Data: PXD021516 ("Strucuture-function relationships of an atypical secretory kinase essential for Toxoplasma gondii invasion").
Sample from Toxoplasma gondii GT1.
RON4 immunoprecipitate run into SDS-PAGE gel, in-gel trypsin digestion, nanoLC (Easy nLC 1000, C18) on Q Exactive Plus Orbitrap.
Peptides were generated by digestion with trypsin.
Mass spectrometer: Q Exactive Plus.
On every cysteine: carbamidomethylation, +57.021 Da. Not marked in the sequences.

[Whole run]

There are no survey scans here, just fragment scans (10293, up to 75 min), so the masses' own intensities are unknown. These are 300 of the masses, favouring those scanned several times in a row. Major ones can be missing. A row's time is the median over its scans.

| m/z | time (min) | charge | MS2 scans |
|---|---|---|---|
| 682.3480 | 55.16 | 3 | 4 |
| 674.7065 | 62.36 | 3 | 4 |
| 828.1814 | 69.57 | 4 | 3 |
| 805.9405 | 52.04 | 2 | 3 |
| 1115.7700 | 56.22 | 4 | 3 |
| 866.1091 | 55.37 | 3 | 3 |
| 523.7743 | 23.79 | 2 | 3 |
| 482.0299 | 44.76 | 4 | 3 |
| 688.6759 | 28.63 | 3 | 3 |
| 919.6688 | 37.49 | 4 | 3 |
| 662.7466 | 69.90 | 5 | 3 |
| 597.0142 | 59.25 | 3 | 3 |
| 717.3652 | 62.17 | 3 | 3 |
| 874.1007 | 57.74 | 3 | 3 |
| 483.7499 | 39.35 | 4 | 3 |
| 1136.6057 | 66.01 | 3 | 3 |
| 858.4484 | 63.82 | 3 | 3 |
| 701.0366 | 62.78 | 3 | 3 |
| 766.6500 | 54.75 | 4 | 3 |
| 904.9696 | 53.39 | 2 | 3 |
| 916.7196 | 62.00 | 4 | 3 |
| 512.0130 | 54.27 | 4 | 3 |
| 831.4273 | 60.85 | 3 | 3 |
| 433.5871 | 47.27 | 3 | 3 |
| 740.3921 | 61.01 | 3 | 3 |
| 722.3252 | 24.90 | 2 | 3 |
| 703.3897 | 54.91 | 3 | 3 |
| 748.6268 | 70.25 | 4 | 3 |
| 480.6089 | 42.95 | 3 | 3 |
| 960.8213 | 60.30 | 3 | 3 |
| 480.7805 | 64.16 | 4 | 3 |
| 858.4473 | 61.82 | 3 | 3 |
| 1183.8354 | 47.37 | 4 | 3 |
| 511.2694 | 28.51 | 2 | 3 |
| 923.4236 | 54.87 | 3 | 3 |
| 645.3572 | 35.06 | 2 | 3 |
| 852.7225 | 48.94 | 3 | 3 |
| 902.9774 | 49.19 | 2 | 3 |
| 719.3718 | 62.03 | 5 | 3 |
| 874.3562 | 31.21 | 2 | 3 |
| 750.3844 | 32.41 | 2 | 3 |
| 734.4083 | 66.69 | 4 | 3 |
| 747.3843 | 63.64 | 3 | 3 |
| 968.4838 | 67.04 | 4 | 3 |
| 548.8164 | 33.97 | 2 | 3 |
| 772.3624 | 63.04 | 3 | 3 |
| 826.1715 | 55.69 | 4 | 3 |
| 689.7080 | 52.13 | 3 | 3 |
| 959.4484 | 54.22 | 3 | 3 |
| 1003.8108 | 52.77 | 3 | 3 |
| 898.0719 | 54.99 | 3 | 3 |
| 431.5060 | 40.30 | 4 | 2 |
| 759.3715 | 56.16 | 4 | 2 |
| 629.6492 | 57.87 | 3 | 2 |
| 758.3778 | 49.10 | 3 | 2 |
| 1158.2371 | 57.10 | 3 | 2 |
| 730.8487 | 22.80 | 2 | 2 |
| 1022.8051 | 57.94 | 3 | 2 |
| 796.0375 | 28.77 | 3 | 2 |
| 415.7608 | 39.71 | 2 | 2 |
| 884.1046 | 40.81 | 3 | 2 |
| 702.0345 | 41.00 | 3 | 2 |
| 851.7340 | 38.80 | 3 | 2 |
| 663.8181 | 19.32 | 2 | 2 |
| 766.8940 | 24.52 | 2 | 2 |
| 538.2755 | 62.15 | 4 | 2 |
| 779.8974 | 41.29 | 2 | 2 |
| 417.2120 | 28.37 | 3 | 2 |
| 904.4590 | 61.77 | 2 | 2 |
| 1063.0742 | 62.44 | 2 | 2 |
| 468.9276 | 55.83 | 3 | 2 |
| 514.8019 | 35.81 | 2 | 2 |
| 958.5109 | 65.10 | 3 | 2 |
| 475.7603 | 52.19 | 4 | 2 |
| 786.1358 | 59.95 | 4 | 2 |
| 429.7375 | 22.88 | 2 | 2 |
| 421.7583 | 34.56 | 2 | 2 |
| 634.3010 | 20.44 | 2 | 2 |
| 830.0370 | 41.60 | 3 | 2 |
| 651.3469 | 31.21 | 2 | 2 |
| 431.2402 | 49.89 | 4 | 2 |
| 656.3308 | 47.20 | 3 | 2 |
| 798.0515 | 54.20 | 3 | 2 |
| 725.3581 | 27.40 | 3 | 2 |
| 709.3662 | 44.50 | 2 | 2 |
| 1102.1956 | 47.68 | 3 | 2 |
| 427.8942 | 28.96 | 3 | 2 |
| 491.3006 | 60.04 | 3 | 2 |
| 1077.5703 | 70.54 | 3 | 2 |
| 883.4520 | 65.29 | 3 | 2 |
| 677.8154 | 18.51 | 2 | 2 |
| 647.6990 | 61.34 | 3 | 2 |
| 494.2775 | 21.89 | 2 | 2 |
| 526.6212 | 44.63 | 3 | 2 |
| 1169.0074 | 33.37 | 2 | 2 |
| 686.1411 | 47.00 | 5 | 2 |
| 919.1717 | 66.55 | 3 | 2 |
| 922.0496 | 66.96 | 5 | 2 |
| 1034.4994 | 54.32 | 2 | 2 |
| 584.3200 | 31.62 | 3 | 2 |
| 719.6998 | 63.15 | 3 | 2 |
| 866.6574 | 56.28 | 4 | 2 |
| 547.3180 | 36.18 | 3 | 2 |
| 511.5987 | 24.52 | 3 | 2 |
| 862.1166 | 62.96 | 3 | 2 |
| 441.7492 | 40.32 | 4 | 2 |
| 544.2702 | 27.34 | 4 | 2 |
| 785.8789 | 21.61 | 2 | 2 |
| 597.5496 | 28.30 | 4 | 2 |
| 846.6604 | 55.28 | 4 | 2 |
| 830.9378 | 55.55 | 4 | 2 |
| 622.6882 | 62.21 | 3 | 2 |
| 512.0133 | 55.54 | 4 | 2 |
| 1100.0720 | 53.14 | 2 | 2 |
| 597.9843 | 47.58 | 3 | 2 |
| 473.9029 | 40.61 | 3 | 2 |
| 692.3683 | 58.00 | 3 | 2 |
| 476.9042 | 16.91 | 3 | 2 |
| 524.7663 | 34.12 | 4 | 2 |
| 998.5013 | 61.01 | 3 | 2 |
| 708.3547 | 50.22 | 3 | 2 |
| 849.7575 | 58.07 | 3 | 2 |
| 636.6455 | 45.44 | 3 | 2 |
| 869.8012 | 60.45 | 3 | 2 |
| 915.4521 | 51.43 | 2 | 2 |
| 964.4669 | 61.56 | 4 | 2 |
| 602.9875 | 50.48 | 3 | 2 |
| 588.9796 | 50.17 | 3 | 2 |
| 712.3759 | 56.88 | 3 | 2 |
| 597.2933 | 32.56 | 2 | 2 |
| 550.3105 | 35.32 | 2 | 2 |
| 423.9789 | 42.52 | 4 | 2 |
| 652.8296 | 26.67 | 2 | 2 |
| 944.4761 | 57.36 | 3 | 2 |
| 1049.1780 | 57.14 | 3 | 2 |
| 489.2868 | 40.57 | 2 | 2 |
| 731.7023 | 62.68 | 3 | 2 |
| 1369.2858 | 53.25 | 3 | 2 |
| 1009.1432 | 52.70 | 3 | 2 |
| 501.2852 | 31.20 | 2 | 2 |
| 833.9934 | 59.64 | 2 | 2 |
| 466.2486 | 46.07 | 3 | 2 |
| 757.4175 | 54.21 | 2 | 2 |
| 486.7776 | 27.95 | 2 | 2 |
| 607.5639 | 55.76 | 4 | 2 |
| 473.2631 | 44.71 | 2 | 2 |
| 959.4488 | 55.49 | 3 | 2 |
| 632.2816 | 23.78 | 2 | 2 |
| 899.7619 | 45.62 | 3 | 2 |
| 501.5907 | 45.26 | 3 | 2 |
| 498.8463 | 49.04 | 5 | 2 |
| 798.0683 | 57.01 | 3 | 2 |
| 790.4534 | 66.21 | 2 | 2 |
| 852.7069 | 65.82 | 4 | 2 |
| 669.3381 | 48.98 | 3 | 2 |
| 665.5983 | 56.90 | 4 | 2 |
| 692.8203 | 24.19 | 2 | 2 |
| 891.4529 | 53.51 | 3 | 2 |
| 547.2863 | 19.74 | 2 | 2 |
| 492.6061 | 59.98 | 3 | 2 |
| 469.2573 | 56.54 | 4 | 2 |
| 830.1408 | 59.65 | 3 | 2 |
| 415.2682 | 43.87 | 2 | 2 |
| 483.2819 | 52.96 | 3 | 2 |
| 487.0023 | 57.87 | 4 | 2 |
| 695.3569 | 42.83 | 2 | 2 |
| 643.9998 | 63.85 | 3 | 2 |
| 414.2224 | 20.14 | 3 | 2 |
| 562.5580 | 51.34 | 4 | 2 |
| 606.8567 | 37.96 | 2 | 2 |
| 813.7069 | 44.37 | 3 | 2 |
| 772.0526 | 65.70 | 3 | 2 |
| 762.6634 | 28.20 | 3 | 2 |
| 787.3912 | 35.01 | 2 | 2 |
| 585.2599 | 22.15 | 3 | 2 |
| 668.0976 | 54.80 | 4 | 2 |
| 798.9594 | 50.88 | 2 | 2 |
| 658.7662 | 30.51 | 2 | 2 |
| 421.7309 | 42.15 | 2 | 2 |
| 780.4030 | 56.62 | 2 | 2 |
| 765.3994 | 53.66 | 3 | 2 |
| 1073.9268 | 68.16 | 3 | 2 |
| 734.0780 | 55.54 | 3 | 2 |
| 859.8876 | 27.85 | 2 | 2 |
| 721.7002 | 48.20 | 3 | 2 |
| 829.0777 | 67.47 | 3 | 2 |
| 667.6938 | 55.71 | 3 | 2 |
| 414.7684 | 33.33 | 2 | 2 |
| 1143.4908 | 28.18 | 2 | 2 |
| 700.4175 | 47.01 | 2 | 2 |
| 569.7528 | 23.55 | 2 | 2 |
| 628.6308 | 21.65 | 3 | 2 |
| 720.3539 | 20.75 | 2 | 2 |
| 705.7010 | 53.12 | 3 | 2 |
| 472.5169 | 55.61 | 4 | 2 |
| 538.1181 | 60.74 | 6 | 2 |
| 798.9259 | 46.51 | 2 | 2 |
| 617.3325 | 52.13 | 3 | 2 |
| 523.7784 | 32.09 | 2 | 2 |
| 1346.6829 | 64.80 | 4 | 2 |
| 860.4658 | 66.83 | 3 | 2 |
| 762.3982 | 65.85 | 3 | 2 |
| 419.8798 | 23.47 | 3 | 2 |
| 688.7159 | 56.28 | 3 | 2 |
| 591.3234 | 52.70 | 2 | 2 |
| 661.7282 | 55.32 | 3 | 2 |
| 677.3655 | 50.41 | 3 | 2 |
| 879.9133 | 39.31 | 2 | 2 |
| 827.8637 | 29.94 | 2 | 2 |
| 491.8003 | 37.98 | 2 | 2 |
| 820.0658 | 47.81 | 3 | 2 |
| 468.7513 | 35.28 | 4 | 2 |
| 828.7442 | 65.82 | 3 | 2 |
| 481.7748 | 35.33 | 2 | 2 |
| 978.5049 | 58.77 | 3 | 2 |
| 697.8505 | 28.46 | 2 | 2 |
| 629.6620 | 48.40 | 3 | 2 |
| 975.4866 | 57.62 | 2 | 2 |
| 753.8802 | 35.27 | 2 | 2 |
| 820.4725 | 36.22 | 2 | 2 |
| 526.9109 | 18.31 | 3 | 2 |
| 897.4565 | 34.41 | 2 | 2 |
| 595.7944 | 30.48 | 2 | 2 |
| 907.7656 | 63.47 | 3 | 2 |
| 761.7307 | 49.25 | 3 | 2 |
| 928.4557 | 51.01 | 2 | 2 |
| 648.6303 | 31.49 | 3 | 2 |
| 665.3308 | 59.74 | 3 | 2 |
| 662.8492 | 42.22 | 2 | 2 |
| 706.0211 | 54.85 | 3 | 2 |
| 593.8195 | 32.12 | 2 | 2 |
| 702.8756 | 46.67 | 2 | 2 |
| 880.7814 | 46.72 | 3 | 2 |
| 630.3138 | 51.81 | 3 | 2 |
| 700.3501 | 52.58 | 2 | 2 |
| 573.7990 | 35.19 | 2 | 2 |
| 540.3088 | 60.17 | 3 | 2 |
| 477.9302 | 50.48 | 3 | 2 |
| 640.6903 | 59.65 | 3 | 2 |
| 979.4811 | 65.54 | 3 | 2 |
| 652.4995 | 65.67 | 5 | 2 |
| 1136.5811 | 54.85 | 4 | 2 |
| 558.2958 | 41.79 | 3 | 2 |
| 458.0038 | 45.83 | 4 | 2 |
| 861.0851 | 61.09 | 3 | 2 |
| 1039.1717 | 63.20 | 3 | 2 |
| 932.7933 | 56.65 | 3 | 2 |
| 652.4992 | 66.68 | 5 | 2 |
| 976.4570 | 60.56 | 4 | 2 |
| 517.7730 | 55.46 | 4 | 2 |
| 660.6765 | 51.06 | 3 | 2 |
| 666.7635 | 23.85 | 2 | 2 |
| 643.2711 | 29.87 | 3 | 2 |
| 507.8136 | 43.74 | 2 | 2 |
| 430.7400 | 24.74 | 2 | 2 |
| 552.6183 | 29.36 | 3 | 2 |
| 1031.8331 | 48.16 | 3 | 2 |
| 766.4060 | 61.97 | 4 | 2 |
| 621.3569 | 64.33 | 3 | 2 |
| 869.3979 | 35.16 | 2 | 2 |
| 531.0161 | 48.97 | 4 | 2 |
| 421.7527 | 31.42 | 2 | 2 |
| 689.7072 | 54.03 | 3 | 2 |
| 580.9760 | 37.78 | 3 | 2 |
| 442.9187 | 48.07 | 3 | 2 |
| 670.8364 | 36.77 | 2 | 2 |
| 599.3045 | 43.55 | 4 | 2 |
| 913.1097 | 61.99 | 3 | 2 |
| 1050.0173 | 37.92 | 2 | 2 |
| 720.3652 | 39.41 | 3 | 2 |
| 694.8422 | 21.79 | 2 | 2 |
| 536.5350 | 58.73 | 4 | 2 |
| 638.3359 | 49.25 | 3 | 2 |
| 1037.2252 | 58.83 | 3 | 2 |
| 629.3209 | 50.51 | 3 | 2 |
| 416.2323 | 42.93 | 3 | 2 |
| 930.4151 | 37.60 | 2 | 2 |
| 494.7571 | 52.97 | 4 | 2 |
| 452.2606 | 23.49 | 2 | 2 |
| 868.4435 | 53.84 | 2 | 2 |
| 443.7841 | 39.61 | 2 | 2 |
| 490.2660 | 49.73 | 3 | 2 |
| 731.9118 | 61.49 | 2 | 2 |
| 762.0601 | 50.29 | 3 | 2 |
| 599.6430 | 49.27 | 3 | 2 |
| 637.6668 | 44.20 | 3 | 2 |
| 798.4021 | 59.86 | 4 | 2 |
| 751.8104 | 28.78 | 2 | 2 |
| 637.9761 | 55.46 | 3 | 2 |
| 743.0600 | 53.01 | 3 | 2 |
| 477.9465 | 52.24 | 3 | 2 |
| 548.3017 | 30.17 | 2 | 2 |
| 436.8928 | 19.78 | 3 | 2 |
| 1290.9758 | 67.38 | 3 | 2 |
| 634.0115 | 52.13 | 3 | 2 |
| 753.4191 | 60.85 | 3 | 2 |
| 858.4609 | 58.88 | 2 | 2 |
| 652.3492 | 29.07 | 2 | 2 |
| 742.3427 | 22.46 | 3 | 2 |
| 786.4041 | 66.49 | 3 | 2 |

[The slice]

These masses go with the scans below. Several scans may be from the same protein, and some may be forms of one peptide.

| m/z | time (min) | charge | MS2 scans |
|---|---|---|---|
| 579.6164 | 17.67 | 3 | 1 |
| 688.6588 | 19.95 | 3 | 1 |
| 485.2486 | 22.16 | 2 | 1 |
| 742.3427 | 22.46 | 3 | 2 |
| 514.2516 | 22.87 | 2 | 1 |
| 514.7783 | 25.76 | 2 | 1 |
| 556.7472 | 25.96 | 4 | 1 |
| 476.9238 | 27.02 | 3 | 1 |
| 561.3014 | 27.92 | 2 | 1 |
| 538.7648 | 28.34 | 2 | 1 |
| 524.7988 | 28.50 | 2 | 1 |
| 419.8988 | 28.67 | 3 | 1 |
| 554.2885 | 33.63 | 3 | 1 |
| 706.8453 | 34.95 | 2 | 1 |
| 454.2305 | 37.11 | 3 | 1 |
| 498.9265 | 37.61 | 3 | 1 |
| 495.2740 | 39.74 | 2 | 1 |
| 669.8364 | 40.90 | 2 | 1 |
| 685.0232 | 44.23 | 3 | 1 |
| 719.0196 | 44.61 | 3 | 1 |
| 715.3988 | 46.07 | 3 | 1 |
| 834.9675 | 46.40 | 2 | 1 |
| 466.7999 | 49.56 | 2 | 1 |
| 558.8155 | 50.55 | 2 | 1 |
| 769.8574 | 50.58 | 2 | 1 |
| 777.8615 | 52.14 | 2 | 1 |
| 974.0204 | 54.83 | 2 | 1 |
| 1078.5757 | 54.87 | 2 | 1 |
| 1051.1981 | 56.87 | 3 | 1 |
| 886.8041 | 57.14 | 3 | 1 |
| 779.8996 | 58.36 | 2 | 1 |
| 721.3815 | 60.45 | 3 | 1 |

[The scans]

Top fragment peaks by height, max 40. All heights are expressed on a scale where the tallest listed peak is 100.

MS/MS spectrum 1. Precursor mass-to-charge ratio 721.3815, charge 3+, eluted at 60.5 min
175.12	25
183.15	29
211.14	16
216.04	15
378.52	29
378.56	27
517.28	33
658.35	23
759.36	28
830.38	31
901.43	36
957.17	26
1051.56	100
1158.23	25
Identified fragments:
y1	175.12
y9	1051.56
b7	759.36
b8	830.38
b9	901.43
y9-H2O 2+	517.28
y12-NH3 2+	658.35
int(PL-CO)	183.15
int(PL)	211.14
Putative peptide: AHFQGFAAAPLPLTMFSLSR
Estimated confidence: good
Could also be: none in contention
Protein: Bacterial surface antigen (D15) domain-containing protein (TGGT1_205570, S7UU30)

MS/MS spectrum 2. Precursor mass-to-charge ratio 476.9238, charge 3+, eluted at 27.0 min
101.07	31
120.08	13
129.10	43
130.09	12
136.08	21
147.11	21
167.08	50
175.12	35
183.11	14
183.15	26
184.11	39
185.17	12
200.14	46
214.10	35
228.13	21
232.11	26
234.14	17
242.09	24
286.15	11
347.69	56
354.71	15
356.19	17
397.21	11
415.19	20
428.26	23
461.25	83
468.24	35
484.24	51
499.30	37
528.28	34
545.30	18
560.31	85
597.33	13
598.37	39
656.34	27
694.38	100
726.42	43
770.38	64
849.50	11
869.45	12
Identified fragments:
y1	175.12
y4	461.25
y5	560.31
b2	286.15
b3	415.19
b4	528.28
b5	656.34
b6	770.38
b7	869.45
int(LQN)	356.19
immonium Q	101.07
Putative peptide: REELQNVVSAQR
Estimated confidence: firm
Could also be: none in contention
Protein: 60S ribosomal protein L36 (TGGT1_238250, A0A125YHS1)

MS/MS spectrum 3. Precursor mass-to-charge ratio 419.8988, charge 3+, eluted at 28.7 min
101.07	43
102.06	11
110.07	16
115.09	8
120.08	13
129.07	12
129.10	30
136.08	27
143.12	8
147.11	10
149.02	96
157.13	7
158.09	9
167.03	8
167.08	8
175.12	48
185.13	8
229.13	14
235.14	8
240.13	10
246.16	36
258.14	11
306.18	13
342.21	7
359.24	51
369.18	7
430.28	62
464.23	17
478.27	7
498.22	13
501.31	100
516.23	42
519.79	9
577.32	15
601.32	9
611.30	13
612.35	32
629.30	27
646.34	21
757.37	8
Identified fragments:
y1	175.12
y2	246.16
y3	359.24
y4	430.28
y1-NH3	158.09
y2-NH3	229.13
y3-NH3	342.21
immonium Q	101.07
immonium F	120.08
Putative peptide: RAGFGPQNALAR
Estimated confidence: good
Could also be: none in contention

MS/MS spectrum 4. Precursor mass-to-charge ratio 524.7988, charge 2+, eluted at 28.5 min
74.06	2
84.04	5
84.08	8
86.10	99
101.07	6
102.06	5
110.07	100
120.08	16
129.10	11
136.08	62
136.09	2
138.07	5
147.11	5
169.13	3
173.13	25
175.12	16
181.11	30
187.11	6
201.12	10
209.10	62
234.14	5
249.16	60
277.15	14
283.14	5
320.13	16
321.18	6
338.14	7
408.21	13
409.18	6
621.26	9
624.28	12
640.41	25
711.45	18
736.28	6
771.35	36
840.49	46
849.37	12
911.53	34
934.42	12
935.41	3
Identified fragments:
y1	175.12
y6	640.41
y7	711.45
y8	840.49
y9	911.53
b2	209.10
b3	338.14
b4	409.18
b3-H2O	320.13
a2	181.11
immonium E-H2O	84.04
immonium L/I	86.10
immonium E	102.06
immonium H	110.07
Putative peptide: HAEAPAALLR
Estimated confidence: firm
Could also be: none in contention
Protein: Dihydroorotate dehydrogenase (quinone), mitochondrial (TGGT1_210790, A0A125YJK0)

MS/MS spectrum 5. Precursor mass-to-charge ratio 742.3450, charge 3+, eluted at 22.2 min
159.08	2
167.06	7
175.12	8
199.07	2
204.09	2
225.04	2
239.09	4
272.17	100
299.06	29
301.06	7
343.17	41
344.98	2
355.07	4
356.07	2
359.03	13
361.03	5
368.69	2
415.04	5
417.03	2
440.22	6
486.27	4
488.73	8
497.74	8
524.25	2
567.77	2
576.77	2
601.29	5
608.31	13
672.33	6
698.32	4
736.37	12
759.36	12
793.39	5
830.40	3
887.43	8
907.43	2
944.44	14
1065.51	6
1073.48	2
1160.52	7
Identified fragments:
y1	175.12
y2	272.17
y4	486.27
y5	601.29
y6	672.33
y7	759.36
y8	830.40
y9	887.43
y10	944.44
y11	1073.48
y12	1160.52
b3	343.17
b4	440.22
b6	608.31
b7	736.37
b7 2+	368.69
b8	793.39
b9	907.43
b10 2+	497.74
b11	1065.51
b12 2+	576.77
b15 2+	698.32
b10-H2O 2+	488.73
b11-H2O 2+	524.25
b12-H2O 2+	567.77
int(SA)	159.08
Putative peptide: RADPPAQGNSASEGGASADVDPR
Estimated confidence: firm
Could also be: none in contention
Protein: Bacterial surface antigen (D15) domain-containing protein (TGGT1_205570, S7UU30)

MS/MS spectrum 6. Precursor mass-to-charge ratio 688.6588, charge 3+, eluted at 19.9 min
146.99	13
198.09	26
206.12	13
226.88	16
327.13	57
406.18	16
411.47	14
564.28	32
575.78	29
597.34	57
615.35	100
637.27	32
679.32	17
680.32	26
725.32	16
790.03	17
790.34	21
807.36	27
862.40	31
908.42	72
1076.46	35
Identified fragments:
y5	564.28
y6	679.32
y7	807.36
y8	908.42
y14 2+	725.32
b6	615.35
y7-NH3	790.34
b6-H2O	597.34
int(PGGD)	327.13
Putative peptide: KTQGTVPGGDSQTQDTCGVK
Estimated confidence: good
Could also be: none in contention
Protein: Transmembrane protein (TGGT1_239610, S7URV2)

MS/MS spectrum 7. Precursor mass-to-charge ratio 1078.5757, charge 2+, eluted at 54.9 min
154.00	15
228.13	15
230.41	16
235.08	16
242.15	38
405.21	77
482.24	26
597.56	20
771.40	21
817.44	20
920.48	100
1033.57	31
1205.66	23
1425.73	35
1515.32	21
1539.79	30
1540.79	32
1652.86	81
Identified fragments:
y4	482.24
y8	920.48
y9	1033.57
y11	1205.66
y13	1425.73
y14	1539.79
y15	1652.86
b2	242.15
b3	405.21
b7-NH3	771.40
int(LN)	228.13
y14 iso1	1540.79
Putative peptide: IQYVLNGYTALPVLEGYSR
Estimated confidence: firm
Could also be: none in contention
Protein: Uncharacterized protein (TGGT1_309760, S7US82)

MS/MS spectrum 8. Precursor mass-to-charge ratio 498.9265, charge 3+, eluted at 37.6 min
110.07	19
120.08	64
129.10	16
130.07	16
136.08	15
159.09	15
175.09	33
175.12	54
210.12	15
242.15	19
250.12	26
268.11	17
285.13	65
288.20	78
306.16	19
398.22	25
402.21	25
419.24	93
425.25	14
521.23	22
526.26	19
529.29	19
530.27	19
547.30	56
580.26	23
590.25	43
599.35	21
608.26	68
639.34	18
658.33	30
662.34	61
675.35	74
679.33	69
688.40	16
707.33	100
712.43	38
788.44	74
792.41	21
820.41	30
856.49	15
Identified fragments:
y1	175.12
y3	419.24
y3 2+	210.12
y4	547.30
y5	675.35
y6	788.44
b4	521.23
b5	608.26
b6	707.33
b7	820.41
y3-NH3	402.21
y4-H2O	529.29
y4-NH3	530.27
y5-NH3	658.33
b5-H2O	590.25
a5	580.26
a6	679.33
a7	792.41
int(LQ)	242.15
immonium F	120.08
Putative peptide: RFGCSVLQQPFR
Estimated confidence: firm
Could also be: none in contention
Protein: Transmembrane protein (TGRH88_071140, A0A7J6K2Z6)

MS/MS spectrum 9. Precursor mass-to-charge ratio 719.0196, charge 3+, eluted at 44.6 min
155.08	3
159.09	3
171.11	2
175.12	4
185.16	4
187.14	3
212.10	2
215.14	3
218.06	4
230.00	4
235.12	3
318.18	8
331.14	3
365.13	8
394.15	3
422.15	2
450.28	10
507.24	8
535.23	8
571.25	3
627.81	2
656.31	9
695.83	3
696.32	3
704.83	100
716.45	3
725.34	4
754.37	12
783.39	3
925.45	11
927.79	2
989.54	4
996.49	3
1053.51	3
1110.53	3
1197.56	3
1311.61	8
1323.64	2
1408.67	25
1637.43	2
Identified fragments:
y1	175.12
y3	450.28
y5	725.34
y7	925.45
y8	996.49
y9	1053.51
y10	1110.53
y11	1197.56
y13	1311.61
y13 2+	656.31
y14	1408.67
y14 2+	704.83
y15 2+	754.37
b2	171.11
b3	331.14
b5	535.23
y14-H2O 2+	695.83
y14-NH3 2+	696.32
a5	507.24
int(PG)	155.08
int(PGG)	212.10
int(GC)	218.06
int(GFL)	318.18
int(CGF)	365.13
int(GCGF)	422.15
Putative peptide: IGCGFLVPGGSGGASICDKFR
Estimated confidence: firm
Could also be: none in contention
Protein: Bacterial surface antigen (D15) domain-containing protein (TGGT1_205570, S7UU30)

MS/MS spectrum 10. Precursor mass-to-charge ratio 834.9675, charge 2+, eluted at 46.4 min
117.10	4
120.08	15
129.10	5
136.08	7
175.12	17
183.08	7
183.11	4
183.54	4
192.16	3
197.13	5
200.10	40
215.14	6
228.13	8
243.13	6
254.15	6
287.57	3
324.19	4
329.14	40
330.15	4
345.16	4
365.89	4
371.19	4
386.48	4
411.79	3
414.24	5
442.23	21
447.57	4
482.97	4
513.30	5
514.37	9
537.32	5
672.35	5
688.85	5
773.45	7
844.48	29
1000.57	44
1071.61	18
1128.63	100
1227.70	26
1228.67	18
Identified fragments:
y1	175.12
y4	514.37
y7	773.45
y8	844.48
y10	1000.57
y11	1071.61
y12	1128.63
y13	1227.70
b2	200.10
b3	329.14
b4	442.23
y8-NH3 2+	414.24
b2-NH3	183.08
int(EL-CO)	215.14
int(VGA)	228.13
int(EL)	243.13
int(QEL)	371.19
Putative peptide: AQELVGAGVASGDILLR
Estimated confidence: firm
Could also be: none in contention
Protein: Uncharacterized protein (TGGT1_309760, S7US82)

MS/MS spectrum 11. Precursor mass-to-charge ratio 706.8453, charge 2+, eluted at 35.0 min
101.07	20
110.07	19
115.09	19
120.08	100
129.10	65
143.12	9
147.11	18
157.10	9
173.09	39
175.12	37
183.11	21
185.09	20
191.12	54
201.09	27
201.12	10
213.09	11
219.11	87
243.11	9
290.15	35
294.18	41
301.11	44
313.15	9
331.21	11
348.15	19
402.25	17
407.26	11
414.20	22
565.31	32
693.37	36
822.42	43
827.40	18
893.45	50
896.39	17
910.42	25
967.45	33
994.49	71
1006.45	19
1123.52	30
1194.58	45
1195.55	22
Identified fragments:
y1	175.12
y3	331.21
y4	402.25
y5	565.31
y6	693.37
y7	822.42
y8	893.45
y9	994.49
y10	1123.52
y11	1194.58
b2	219.11
b3	290.15
a2	191.12
int(GV-CO)	129.10
int(GV)	157.10
int(TA)	173.09
int(AE)	201.09
immonium Q	101.07
immonium F	120.08
Putative peptide: FAAETAEQYAGVR
Estimated confidence: firm
Could also be: none in contention
Protein: Transmembrane protein (TGGT1_239610, S7URV2)

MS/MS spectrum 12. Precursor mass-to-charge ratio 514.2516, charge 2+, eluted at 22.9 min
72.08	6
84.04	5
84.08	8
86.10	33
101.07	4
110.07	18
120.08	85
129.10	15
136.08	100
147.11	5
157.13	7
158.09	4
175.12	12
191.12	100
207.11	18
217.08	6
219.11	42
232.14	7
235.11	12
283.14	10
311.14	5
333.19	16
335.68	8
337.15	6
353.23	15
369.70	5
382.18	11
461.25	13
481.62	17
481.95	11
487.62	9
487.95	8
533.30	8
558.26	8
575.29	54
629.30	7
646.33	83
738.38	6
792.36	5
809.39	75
Identified fragments:
y1	175.12
y2	232.14
y3	333.19
y4	461.25
y5	575.29
y6	646.33
y7	809.39
b2	219.11
b3	382.18
y1-NH3	158.09
y5-NH3	558.26
y6-NH3	629.30
y7-NH3	792.36
a2	191.12
int(YA-CO)	207.11
int(YA)	235.11
int(FY-CO)	283.14
int(FY)	311.14
immonium Q-NH3	84.04
immonium Q	101.07
immonium F	120.08
immonium Y	136.08
Putative peptide: AFYANQTGR
Estimated confidence: firm
Could also be: none in contention
Protein: Dihydroorotate dehydrogenase (quinone), mitochondrial (TGGT1_210790, A0A125YJK0)

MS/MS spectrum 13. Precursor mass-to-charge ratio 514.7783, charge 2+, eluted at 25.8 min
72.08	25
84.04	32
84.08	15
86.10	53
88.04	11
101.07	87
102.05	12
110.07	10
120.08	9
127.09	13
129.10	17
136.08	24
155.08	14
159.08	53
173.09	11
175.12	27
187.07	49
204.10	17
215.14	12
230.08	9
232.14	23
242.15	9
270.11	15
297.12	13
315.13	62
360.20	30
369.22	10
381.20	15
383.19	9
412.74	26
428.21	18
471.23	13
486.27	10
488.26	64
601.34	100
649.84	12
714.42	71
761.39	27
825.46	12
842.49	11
Identified fragments:
y1	175.12
y2	232.14
y3	360.20
y4	488.26
y5	601.34
y6	714.42
y7	842.49
b2	187.07
b3	315.13
b4	428.21
y4-NH3	471.23
y7-NH3	825.46
b3-H2O	297.12
a1	88.04
a2	159.08
int(QL)	242.15
immonium Q-NH3	84.04
immonium L/I	86.10
immonium Q	101.07
Putative peptide: DAQLLQQGR
Estimated confidence: firm
Could also be: none in contention
Protein: Protein SEY1 homolog (TGGT1_314970, S7ULG7)

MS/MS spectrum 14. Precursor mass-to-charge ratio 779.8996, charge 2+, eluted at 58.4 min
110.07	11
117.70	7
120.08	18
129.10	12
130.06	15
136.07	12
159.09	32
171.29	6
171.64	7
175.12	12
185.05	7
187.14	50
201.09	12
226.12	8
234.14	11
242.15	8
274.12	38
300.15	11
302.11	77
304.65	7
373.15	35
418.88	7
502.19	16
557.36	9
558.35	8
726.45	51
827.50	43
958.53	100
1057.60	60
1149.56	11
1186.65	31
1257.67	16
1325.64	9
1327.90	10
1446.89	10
Identified fragments:
y1	175.12
y6	726.45
y7	827.50
y8	958.53
y9	1057.60
y10	1186.65
y11	1257.67
b2	302.11
b3	373.15
b4	502.19
a2	274.12
int(AE)	201.09
int(AEV)	300.15
immonium W	159.09
Putative peptide: DWAEVMTPLEIVR
Estimated confidence: firm
Could also be: none in contention
Protein: Protein SEY1 homolog (TGGT1_314970, S7ULG7)

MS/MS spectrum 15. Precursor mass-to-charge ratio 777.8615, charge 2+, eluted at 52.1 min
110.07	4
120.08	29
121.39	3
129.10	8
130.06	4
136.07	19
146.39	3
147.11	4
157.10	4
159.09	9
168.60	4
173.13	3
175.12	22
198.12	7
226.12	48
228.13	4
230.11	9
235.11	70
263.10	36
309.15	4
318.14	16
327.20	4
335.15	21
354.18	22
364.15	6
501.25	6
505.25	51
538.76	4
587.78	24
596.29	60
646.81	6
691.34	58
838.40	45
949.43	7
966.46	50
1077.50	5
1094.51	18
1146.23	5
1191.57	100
Identified fragments:
y1	175.12
y2	335.15
y4	505.25
y5	691.34
y6	838.40
y7	966.46
y8	1094.51
y9	1191.57
y9 2+	596.29
y10 2+	646.81
b2	263.10
b3	364.15
y7-NH3	949.43
y8-NH3	1077.50
y9-NH3 2+	587.78
a2	235.11
int(PQ-CO)	198.12
int(PQ)	226.12
int(PQQ)	354.18
int(PQQF)	501.25
immonium F	120.08
immonium W	159.09
Putative peptide: DFTPQQFWGICR
Estimated confidence: firm
Could also be: none in contention
Protein: Protein SEY1 homolog (TGGT1_314970, S7ULG7)

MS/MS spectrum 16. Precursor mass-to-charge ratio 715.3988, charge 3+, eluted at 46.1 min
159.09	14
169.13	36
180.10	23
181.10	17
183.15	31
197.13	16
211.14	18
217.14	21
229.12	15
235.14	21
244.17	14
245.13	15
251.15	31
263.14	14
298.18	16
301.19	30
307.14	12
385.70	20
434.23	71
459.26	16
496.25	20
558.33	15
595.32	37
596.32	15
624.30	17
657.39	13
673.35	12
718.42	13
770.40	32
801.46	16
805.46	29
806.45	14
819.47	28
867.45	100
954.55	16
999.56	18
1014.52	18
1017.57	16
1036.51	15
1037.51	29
Identified fragments:
y2	244.17
y7	673.35
y8	770.40
y8 2+	385.70
y9	867.45
y9 2+	434.23
y10	1014.52
b2	251.15
b7	718.42
b8	819.47
b10	1017.57
y3-NH3	298.18
b8-H2O	801.46
b10-H2O	999.56
int(PL-CO)	183.15
int(PL)	211.14
int(FP)	245.13
int(PTLF)	459.26
Putative peptide: LHPLSVATPTLFPPAASEAPK
Estimated confidence: good
Could also be: none in contention
Protein: Protein SEY1 homolog (TGGT1_314970, S7ULG7)

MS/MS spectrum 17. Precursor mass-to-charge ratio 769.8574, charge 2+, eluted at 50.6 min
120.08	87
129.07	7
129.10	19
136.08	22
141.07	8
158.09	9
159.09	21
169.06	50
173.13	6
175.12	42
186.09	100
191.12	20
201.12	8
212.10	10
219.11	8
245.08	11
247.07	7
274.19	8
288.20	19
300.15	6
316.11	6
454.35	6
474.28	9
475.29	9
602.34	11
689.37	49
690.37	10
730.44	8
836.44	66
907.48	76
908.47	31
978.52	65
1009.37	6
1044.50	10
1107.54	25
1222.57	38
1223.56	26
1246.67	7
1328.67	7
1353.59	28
Identified fragments:
y1	175.12
y2	288.20
y3	474.28
y4	602.34
y5	689.37
y6	836.44
y7	907.48
y8	978.52
y10	1222.57
b2	186.09
b2-NH3	169.06
a2	158.09
int(AF-CO)	191.12
int(AF)	219.11
int(DE)	245.08
int(MD)	247.07
int(DEA)	316.11
immonium F	120.08
immonium W	159.09
Putative peptide: GQMDEAAFSQWLR
Estimated confidence: firm
Could also be: none in contention
Protein: Protein SEY1 homolog (TGGT1_314970, S7ULG7)

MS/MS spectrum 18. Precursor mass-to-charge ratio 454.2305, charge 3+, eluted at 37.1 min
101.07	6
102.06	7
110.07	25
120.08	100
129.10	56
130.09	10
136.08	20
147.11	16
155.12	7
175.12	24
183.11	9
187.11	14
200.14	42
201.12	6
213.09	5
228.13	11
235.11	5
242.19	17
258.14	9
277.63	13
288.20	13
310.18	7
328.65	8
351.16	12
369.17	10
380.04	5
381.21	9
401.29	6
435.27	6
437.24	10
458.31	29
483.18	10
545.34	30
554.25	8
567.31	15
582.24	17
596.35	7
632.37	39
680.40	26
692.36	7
Identified fragments:
y1	175.12
y2	288.20
y3	401.29
y4	458.31
y5	545.34
y6	632.37
b5	483.18
b6	582.24
a6	554.25
int(AGV)	228.13
int(FS)	235.11
int(SGL)	258.14
immonium H	110.07
immonium F	120.08
Putative peptide: GCHAGVFSSGLLR
Estimated confidence: firm
Could also be: none in contention
Protein: Bacterial surface antigen (D15) domain-containing protein (TGGT1_205570, S7UU30)

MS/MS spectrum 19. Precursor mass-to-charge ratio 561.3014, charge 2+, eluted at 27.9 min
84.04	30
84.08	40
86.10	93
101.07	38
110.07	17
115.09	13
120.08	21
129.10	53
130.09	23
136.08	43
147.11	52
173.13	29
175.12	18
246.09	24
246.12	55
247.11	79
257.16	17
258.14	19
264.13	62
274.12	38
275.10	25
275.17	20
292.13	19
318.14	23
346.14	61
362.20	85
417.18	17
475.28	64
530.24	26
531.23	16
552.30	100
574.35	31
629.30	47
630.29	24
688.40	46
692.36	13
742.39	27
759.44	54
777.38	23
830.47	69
Identified fragments:
y1	147.11
y2	275.17
y3	362.20
y4	475.28
y5	574.35
y6	688.40
y7	759.44
y8	830.47
b2	292.13
y1-H2O	129.10
y1-NH3	130.09
y2-H2O	257.16
y2-NH3	258.14
b2-H2O	274.12
b2-NH3	275.10
b3-NH3	346.14
b4-NH3	417.18
b5-H2O	530.24
b6-H2O	629.30
b6-NH3	630.29
b7-H2O	742.39
a1	101.07
a2	264.13
precursor-H2O 2+	552.30
immonium Q-NH3	84.04
immonium K-NH3	84.08
immonium L/I	86.10
immonium Y	136.08
Putative peptide: QYAANVLSQK
Estimated confidence: firm
Could also be: none in contention
Protein: Transmembrane protein (TGRH88_071140, A0A7J6K2Z6)

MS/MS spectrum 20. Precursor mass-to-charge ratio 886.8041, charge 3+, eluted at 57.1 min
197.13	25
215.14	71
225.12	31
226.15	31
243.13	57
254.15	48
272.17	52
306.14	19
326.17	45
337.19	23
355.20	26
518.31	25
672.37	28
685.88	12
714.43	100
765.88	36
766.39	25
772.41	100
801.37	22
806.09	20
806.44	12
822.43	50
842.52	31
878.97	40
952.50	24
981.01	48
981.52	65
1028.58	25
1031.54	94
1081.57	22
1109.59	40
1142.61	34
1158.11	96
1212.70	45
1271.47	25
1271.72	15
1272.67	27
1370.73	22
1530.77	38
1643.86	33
Identified fragments:
y2	272.17
y4	518.31
y6	714.43
y7	842.52
y9	1028.58
y10	1142.61
y12	1370.73
y12 2+	685.88
y13	1530.77
y13 2+	765.88
y14	1643.86
y14 2+	822.43
y15 2+	878.97
y16 2+	952.50
y17 2+	981.01
y18 2+	1031.54
y20 2+	1109.59
y21 2+	1158.11
y21 3+	772.41
y22 3+	806.09
b2	243.13
b2-H2O	225.12
b3-H2O	326.17
a2	215.14
int(PV)	197.13
int(KP)	226.15
int(PGV)	254.15
int(TGF)	306.14
int(EKP-H2O)	337.19
int(EKP)	355.20
y17 2+ iso1	981.52
Putative peptide: ELTPGVTGFILCVENGEKPVFVPR
Estimated confidence: firm
Could also be: none in contention
Protein: Transmembrane protein (TGRH88_071140, A0A7J6K2Z6)

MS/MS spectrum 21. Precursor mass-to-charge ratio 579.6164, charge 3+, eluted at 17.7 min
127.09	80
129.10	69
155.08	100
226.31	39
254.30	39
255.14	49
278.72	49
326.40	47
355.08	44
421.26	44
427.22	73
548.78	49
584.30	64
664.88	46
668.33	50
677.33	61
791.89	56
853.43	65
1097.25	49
Identified fragments:
y7	853.43
y7 2+	427.22
y10 2+	548.78
y11 2+	584.30
y13 2+	677.33
y15 2+	791.89
b2	155.08
y2-NH3	255.14
y13-H2O 2+	668.33
a2	127.09
Putative peptide: GPTQADASGVHTSQQPR
Estimated confidence: good
Could also be: none in contention
Protein: SSD domain-containing protein (TGGT1_227350, S7UXK7)

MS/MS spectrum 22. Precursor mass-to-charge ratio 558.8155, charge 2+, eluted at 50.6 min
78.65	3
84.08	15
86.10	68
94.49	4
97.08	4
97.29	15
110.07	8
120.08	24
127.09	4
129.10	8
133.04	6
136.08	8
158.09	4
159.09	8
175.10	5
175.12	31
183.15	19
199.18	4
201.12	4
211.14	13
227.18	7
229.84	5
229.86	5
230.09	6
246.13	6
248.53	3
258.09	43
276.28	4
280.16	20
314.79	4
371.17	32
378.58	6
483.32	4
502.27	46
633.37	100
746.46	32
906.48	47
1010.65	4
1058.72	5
Identified fragments:
y1	175.12
y5	633.37
y6	746.46
y7	906.48
y8 2+	502.27
b2	211.14
b3	371.17
y1-NH3	158.09
a2	183.15
int(PC-CO)	230.09
int(PC)	258.09
immonium L/I	86.10
immonium F	120.08
immonium C(cam)	133.04
Putative peptide: LPCLPLFTR
Estimated confidence: firm
Could also be: none in contention
Protein: Bacterial surface antigen (D15) domain-containing protein (TGGT1_205570, S7UU30)

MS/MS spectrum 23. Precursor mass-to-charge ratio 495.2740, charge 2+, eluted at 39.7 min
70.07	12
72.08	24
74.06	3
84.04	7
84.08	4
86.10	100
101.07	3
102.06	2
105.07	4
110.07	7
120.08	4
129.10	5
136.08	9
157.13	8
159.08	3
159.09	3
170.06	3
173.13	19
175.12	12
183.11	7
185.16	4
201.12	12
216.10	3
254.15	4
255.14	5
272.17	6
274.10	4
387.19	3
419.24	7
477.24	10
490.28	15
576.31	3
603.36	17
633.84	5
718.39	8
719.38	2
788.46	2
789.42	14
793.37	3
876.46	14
Identified fragments:
y1	175.12
y2	272.17
y3	419.24
y4	490.28
y5	603.36
y7	789.42
y8	876.46
b2	201.12
b4	387.19
y2-NH3	255.14
b2-H2O	183.11
b3-H2O	254.15
a2	173.13
int(SA)	159.08
int(SAD)	274.10
immonium P	70.07
immonium L/I	86.10
immonium F	120.08
Putative peptide: LSADLAFPR
Estimated confidence: firm
Could also be: none in contention
Protein: Bacterial surface antigen (D15) domain-containing protein (TGGT1_205570, S7UU30)

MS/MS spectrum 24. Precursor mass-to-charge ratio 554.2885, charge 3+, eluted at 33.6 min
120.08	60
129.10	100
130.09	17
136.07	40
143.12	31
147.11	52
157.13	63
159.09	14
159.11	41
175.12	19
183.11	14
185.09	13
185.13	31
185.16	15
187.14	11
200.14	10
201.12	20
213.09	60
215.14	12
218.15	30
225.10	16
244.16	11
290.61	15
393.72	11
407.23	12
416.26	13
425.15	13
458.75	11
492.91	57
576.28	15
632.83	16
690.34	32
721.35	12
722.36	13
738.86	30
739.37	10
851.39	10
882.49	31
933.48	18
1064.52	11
Identified fragments:
y1	147.11
y2	218.15
y8	933.48
y9	1064.52
y10 2+	576.28
y11 2+	632.83
y12 2+	690.34
y13 2+	738.86
y13 3+	492.91
b2	185.13
b13 2+	722.36
y1-H2O	129.10
y1-NH3	130.09
y2-H2O	200.14
y2-NH3	201.12
y7-H2O 2+	393.72
a2	157.13
Putative peptide: IAPDLSMEEKESIAK
Estimated confidence: firm
Could also be: none in contention
Protein: Dihydroorotate dehydrogenase (quinone), mitochondrial (TGGT1_210790, A0A125YJK0)

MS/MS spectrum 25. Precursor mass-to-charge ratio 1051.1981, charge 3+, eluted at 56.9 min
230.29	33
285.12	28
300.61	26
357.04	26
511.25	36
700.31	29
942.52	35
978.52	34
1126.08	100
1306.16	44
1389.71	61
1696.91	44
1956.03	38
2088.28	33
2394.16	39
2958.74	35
Identified fragments:
y8	942.52
y15	1696.91
y18	1956.03
y18 2+	978.52
y26 2+	1389.71
Putative peptide: GAASSPASSSVFFATSPLSEAEKEELSVLPR
Estimated confidence: tentative
Could also be: none in contention
Protein: Protein SEY1 homolog (TGGT1_314970, S7ULG7), if the peptide is right

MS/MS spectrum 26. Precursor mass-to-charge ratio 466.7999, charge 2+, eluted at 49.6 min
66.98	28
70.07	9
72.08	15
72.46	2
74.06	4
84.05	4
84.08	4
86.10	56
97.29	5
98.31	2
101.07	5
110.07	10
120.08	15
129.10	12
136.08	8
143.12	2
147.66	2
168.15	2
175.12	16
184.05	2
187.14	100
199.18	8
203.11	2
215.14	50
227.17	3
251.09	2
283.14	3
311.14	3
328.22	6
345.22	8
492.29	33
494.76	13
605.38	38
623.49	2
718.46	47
Identified fragments:
y1	175.12
y3	345.22
y4	492.29
y5	605.38
y6	718.46
b2	215.14
b3	328.22
a1	74.06
a2	187.14
int(LL-CO)	199.18
int(LL)	227.17
immonium V	72.08
immonium L/I	86.10
immonium F	120.08
Putative peptide: TLLLFAVR
Estimated confidence: firm
Could also be: none in contention
Protein: Protein SEY1 homolog (TGGT1_314970, S7ULG7)

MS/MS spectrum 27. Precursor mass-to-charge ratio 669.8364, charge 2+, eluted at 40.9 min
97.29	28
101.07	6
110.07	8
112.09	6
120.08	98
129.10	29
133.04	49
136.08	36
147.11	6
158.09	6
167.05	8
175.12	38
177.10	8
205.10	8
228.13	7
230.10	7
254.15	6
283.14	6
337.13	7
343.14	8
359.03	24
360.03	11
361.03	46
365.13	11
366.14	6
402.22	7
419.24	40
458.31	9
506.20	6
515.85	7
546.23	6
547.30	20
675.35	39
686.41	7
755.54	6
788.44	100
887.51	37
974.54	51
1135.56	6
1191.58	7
Relative to scan 8, this peptide measures about 156.10 Da lighter. Shared peaks include that scan's y1, y3, y4, y5 and y6. Moved by the same mass: scan 8's b4 to 365.13 (b3 here).
Identified fragments:
y1	175.12
y3	419.24
y4	547.30
y5	675.35
y6	788.44
y7	887.51
y8	974.54
y10	1191.58
b2	205.10
b3	365.13
y1-NH3	158.09
y3-NH3	402.22
a2	177.10
a3	337.13
immonium Q	101.07
immonium R-NH3	112.09
immonium F	120.08
immonium C(cam)	133.04
Putative peptide: FGCSVLQQPFR
Estimated confidence: firm
Could also be: none in contention
Protein: Transmembrane protein (TGRH88_071140, A0A7J6K2Z6)

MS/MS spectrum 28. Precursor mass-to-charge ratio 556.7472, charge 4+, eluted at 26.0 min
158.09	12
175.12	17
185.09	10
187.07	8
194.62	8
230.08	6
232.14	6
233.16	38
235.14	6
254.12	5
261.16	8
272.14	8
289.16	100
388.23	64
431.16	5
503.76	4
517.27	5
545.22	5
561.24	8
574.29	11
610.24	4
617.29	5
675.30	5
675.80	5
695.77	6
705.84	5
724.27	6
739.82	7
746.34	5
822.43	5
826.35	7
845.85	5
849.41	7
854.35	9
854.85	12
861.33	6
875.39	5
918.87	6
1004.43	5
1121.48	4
Identified fragments:
y1	175.12
y2	232.14
y3	289.16
y4	388.23
y4 2+	194.62
y5	517.27
y6	574.29
y8	746.34
y9	875.39
y10	1004.43
b2	261.16
b9	1121.48
b9 2+	561.24
b11 2+	675.30
b12 2+	739.82
b15 2+	854.35
b16 2+	918.87
y1-NH3	158.09
y3-NH3	272.14
b15-NH3 2+	845.85
a2	233.16
int(EG)	187.07
int(ND)	230.08
b11 2+ iso1	675.80
b15 2+ iso1	854.85
Putative peptide: FLNDDQHNHVEEGDGEVGGR
Estimated confidence: firm
Could also be: none in contention
Protein: Transmembrane protein (TGRH88_071140, A0A7J6K2Z6)

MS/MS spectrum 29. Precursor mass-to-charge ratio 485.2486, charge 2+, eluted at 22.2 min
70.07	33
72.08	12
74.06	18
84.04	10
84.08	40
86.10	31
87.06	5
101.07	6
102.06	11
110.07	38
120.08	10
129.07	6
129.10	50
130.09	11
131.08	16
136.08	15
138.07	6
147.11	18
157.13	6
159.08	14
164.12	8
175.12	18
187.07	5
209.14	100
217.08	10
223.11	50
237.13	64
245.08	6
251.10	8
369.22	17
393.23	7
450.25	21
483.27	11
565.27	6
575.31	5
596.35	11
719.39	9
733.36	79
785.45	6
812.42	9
Identified fragments:
y1	175.12
y3	393.23
y4	450.25
y5	565.27
y7	733.36
b2	237.13
a2	209.14
int(AD)	187.07
immonium P	70.07
immonium V	72.08
immonium H	110.07
immonium F	120.08
Putative peptide: HVPADGFAR
Estimated confidence: firm
Could also be: none in contention
Protein: Protein SEY1 homolog (TGGT1_314970, S7ULG7)
Probably mixed in: SASELNPPR (2+), giving b2 159.08, y3 369.22, y4 483.27, y5 596.35, y7 812.42

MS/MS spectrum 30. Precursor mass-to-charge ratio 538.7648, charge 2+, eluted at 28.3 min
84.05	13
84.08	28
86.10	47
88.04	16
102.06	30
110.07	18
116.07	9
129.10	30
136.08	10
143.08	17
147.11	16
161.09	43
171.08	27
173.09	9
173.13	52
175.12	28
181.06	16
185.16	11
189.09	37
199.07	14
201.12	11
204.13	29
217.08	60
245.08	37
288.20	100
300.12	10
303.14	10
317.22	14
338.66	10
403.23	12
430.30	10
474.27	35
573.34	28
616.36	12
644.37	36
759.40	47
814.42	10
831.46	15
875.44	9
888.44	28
Identified fragments:
y1	175.12
y2	288.20
y3	403.23
y4	474.27
y5	573.34
y6	644.37
y7	759.40
y8	888.44
b2	189.09
b2-H2O	171.08
b3-H2O	300.12
a2	161.09
int(SE-H2O)	199.07
int(SE)	217.08
int(ED)	245.08
immonium E-H2O	84.05
immonium L/I	86.10
immonium D	88.04
immonium E	102.06
Putative peptide: TSEDAVADLR
Estimated confidence: firm
Could also be: none in contention
Protein: Dihydroorotate dehydrogenase (quinone), mitochondrial (TGGT1_210790, A0A125YJK0)

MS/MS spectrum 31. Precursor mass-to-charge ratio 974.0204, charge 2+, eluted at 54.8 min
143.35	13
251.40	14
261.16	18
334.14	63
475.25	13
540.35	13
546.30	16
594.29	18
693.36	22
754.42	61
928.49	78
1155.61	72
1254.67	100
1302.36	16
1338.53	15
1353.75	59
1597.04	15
Identified fragments:
y7	754.42
y9	928.49
y11	1155.61
y12	1254.67
y13	1353.75
b3	334.14
b5	594.29
b6	693.36
int(FL)	261.16
int(DFLV)	475.25
Putative peptide: FADFLVVNLSSPNTPGLR
Estimated confidence: good
Could also be: none in contention
Protein: Dihydroorotate dehydrogenase (quinone), mitochondrial (TGGT1_210790, A0A125YJK0)

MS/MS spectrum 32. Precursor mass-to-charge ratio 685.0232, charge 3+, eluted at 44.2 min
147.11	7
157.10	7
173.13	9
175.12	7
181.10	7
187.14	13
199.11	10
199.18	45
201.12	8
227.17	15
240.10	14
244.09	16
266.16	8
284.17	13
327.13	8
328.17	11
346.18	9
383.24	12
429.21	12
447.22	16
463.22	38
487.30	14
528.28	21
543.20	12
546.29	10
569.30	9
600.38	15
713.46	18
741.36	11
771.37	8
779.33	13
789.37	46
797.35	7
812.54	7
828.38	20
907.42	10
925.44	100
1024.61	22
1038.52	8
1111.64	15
Identified fragments:
y1	147.11
y2	284.17
y3	383.24
y5	569.30
y8	828.38
y9	925.44
y9 2+	463.22
y10	1038.52
b2	227.17
y2-H2O	266.16
y9-H2O	907.42
a2	199.18
int(TV-CO)	173.13
int(PT-H2O)	181.10
int(PT)	199.11
int(TV)	201.12
int(QD)	244.09
int(PTF-H2O)	328.17
int(PTF)	346.18
int(PTFT)	447.22
int(PSGDAD)	543.20
int(PTFTV)	546.29
Putative peptide: ILPTFTVQDIPSGDADVHK
Estimated confidence: firm
Could also be: none in contention
Protein: Transmembrane protein (TGRH88_071140, A0A7J6K2Z6)

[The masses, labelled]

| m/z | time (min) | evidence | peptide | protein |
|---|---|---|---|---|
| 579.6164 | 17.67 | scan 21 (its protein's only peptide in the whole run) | GPTQADASGVHTSQQPR | SSD domain-containing protein (S7UXK7) (rests on one peptide) |
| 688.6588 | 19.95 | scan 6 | KTQGTVPGGDSQTQDTCGVK | Transmembrane protein (S7URV2) |
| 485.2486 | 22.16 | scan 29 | HVPADGFAR | Protein SEY1 homolog (S7ULG7) |
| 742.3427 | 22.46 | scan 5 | RADPPAQGNSASEGGASADVDPR | Bacterial surface antigen (D15) domain-containing protein (S7UU30) |
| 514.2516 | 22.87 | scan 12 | AFYANQTGR | Dihydroorotate dehydrogenase (quinone), mitochondrial (A0A125YJK0) |
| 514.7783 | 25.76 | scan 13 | DAQLLQQGR | Protein SEY1 homolog (S7ULG7) |
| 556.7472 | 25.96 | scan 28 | FLNDDQHNHVEEGDGEVGGR | Transmembrane protein (A0A7J6K2Z6) |
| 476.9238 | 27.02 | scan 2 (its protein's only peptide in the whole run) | REELQNVVSAQR | 60S ribosomal protein L36 (A0A125YHS1) (rests on one peptide) |
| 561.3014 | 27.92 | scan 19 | QYAANVLSQK | Transmembrane protein (A0A7J6K2Z6) |
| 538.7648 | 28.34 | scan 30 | TSEDAVADLR | Dihydroorotate dehydrogenase (quinone), mitochondrial (A0A125YJK0) |
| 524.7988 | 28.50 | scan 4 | HAEAPAALLR | Dihydroorotate dehydrogenase (quinone), mitochondrial (A0A125YJK0) |
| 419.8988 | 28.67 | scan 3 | RAGFGPQNALAR | - |
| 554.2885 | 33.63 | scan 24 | IAPDLSMEEKESIAK | Dihydroorotate dehydrogenase (quinone), mitochondrial (A0A125YJK0) |
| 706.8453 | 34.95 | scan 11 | FAAETAEQYAGVR | Transmembrane protein (S7URV2) |
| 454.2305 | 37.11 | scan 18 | GCHAGVFSSGLLR | Bacterial surface antigen (D15) domain-containing protein (S7UU30) |
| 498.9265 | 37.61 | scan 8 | RFGCSVLQQPFR | Transmembrane protein (A0A7J6K2Z6) |
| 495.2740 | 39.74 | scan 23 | LSADLAFPR | Bacterial surface antigen (D15) domain-containing protein (S7UU30) |
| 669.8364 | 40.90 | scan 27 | FGCSVLQQPFR | Transmembrane protein (A0A7J6K2Z6) |
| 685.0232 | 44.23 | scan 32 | ILPTFTVQDIPSGDADVHK | Transmembrane protein (A0A7J6K2Z6) |
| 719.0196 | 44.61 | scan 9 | IGCGFLVPGGSGGASICDKFR | Bacterial surface antigen (D15) domain-containing protein (S7UU30) |
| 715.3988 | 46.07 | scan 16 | LHPLSVATPTLFPPAASEAPK | Protein SEY1 homolog (S7ULG7) |
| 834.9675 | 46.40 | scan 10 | AQELVGAGVASGDILLR | Uncharacterized protein (S7US82) |
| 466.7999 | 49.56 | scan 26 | TLLLFAVR | Protein SEY1 homolog (S7ULG7) |
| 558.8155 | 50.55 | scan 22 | LPCLPLFTR | Bacterial surface antigen (D15) domain-containing protein (S7UU30) |
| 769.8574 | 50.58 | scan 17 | GQMDEAAFSQWLR | Protein SEY1 homolog (S7ULG7) |
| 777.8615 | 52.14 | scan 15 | DFTPQQFWGICR | Protein SEY1 homolog (S7ULG7) |
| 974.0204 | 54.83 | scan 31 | FADFLVVNLSSPNTPGLR | Dihydroorotate dehydrogenase (quinone), mitochondrial (A0A125YJK0) |
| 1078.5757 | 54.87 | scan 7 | IQYVLNGYTALPVLEGYSR | Uncharacterized protein (S7US82) |
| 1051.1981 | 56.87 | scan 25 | GAASSPASSSVFFATSPLSEAEKEELSVLPR (uncertain) | Protein SEY1 homolog (S7ULG7), if the peptide is right |
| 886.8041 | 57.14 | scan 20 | ELTPGVTGFILCVENGEKPVFVPR | Transmembrane protein (A0A7J6K2Z6) |
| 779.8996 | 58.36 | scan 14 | DWAEVMTPLEIVR | Protein SEY1 homolog (S7ULG7) |
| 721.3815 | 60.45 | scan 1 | AHFQGFAAAPLPLTMFSLSR | Bacterial surface antigen (D15) domain-containing protein (S7UU30) |

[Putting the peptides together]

- Scans 1, 5, 9, 18, 22 and 23: 6 peptides of Bacterial surface antigen (D15) domain-containing protein (TGGT1_205570, S7UU30). These scans cover residues 164-181, 223-235, 324-346, 380-399 and 440-460 of its 644 residues.
- Scans 4, 12, 24, 30 and 31: 5 peptides of Dihydroorotate dehydrogenase (quinone), mitochondrial (TGGT1_210790, A0A125YJK0). These scans cover residues 253-262, 340-349, 358-375, 424-432 and 440-454 of its 592 residues.
- Scans 6 and 11: 2 peptides of Transmembrane protein (TGGT1_239610, S7URV2). These scans cover residues 53-65 and 141-160 of its 612 residues.
- Scans 7 and 10: 2 peptides of Uncharacterized protein (TGGT1_309760, S7US82). These scans cover residues 129-164 of its 315 residues.
- Scans 8, 19, 20, 27, 28 and 32: 6 peptides of Transmembrane protein (TGRH88_071140, A0A7J6K2Z6). These scans cover residues 226-245, 258-276, 412-423, 569-592 and 891-900 of its 916 residues.
- Scans 13, 14, 15, 16, 17, 26 and 29: 7 peptides of Protein SEY1 homolog (TGGT1_314970, S7ULG7). These scans cover residues 184-204, 274-282, 336-348, 520-531, 652-672 and 732-740 of its 893 residues. Scan 25 may belong here too.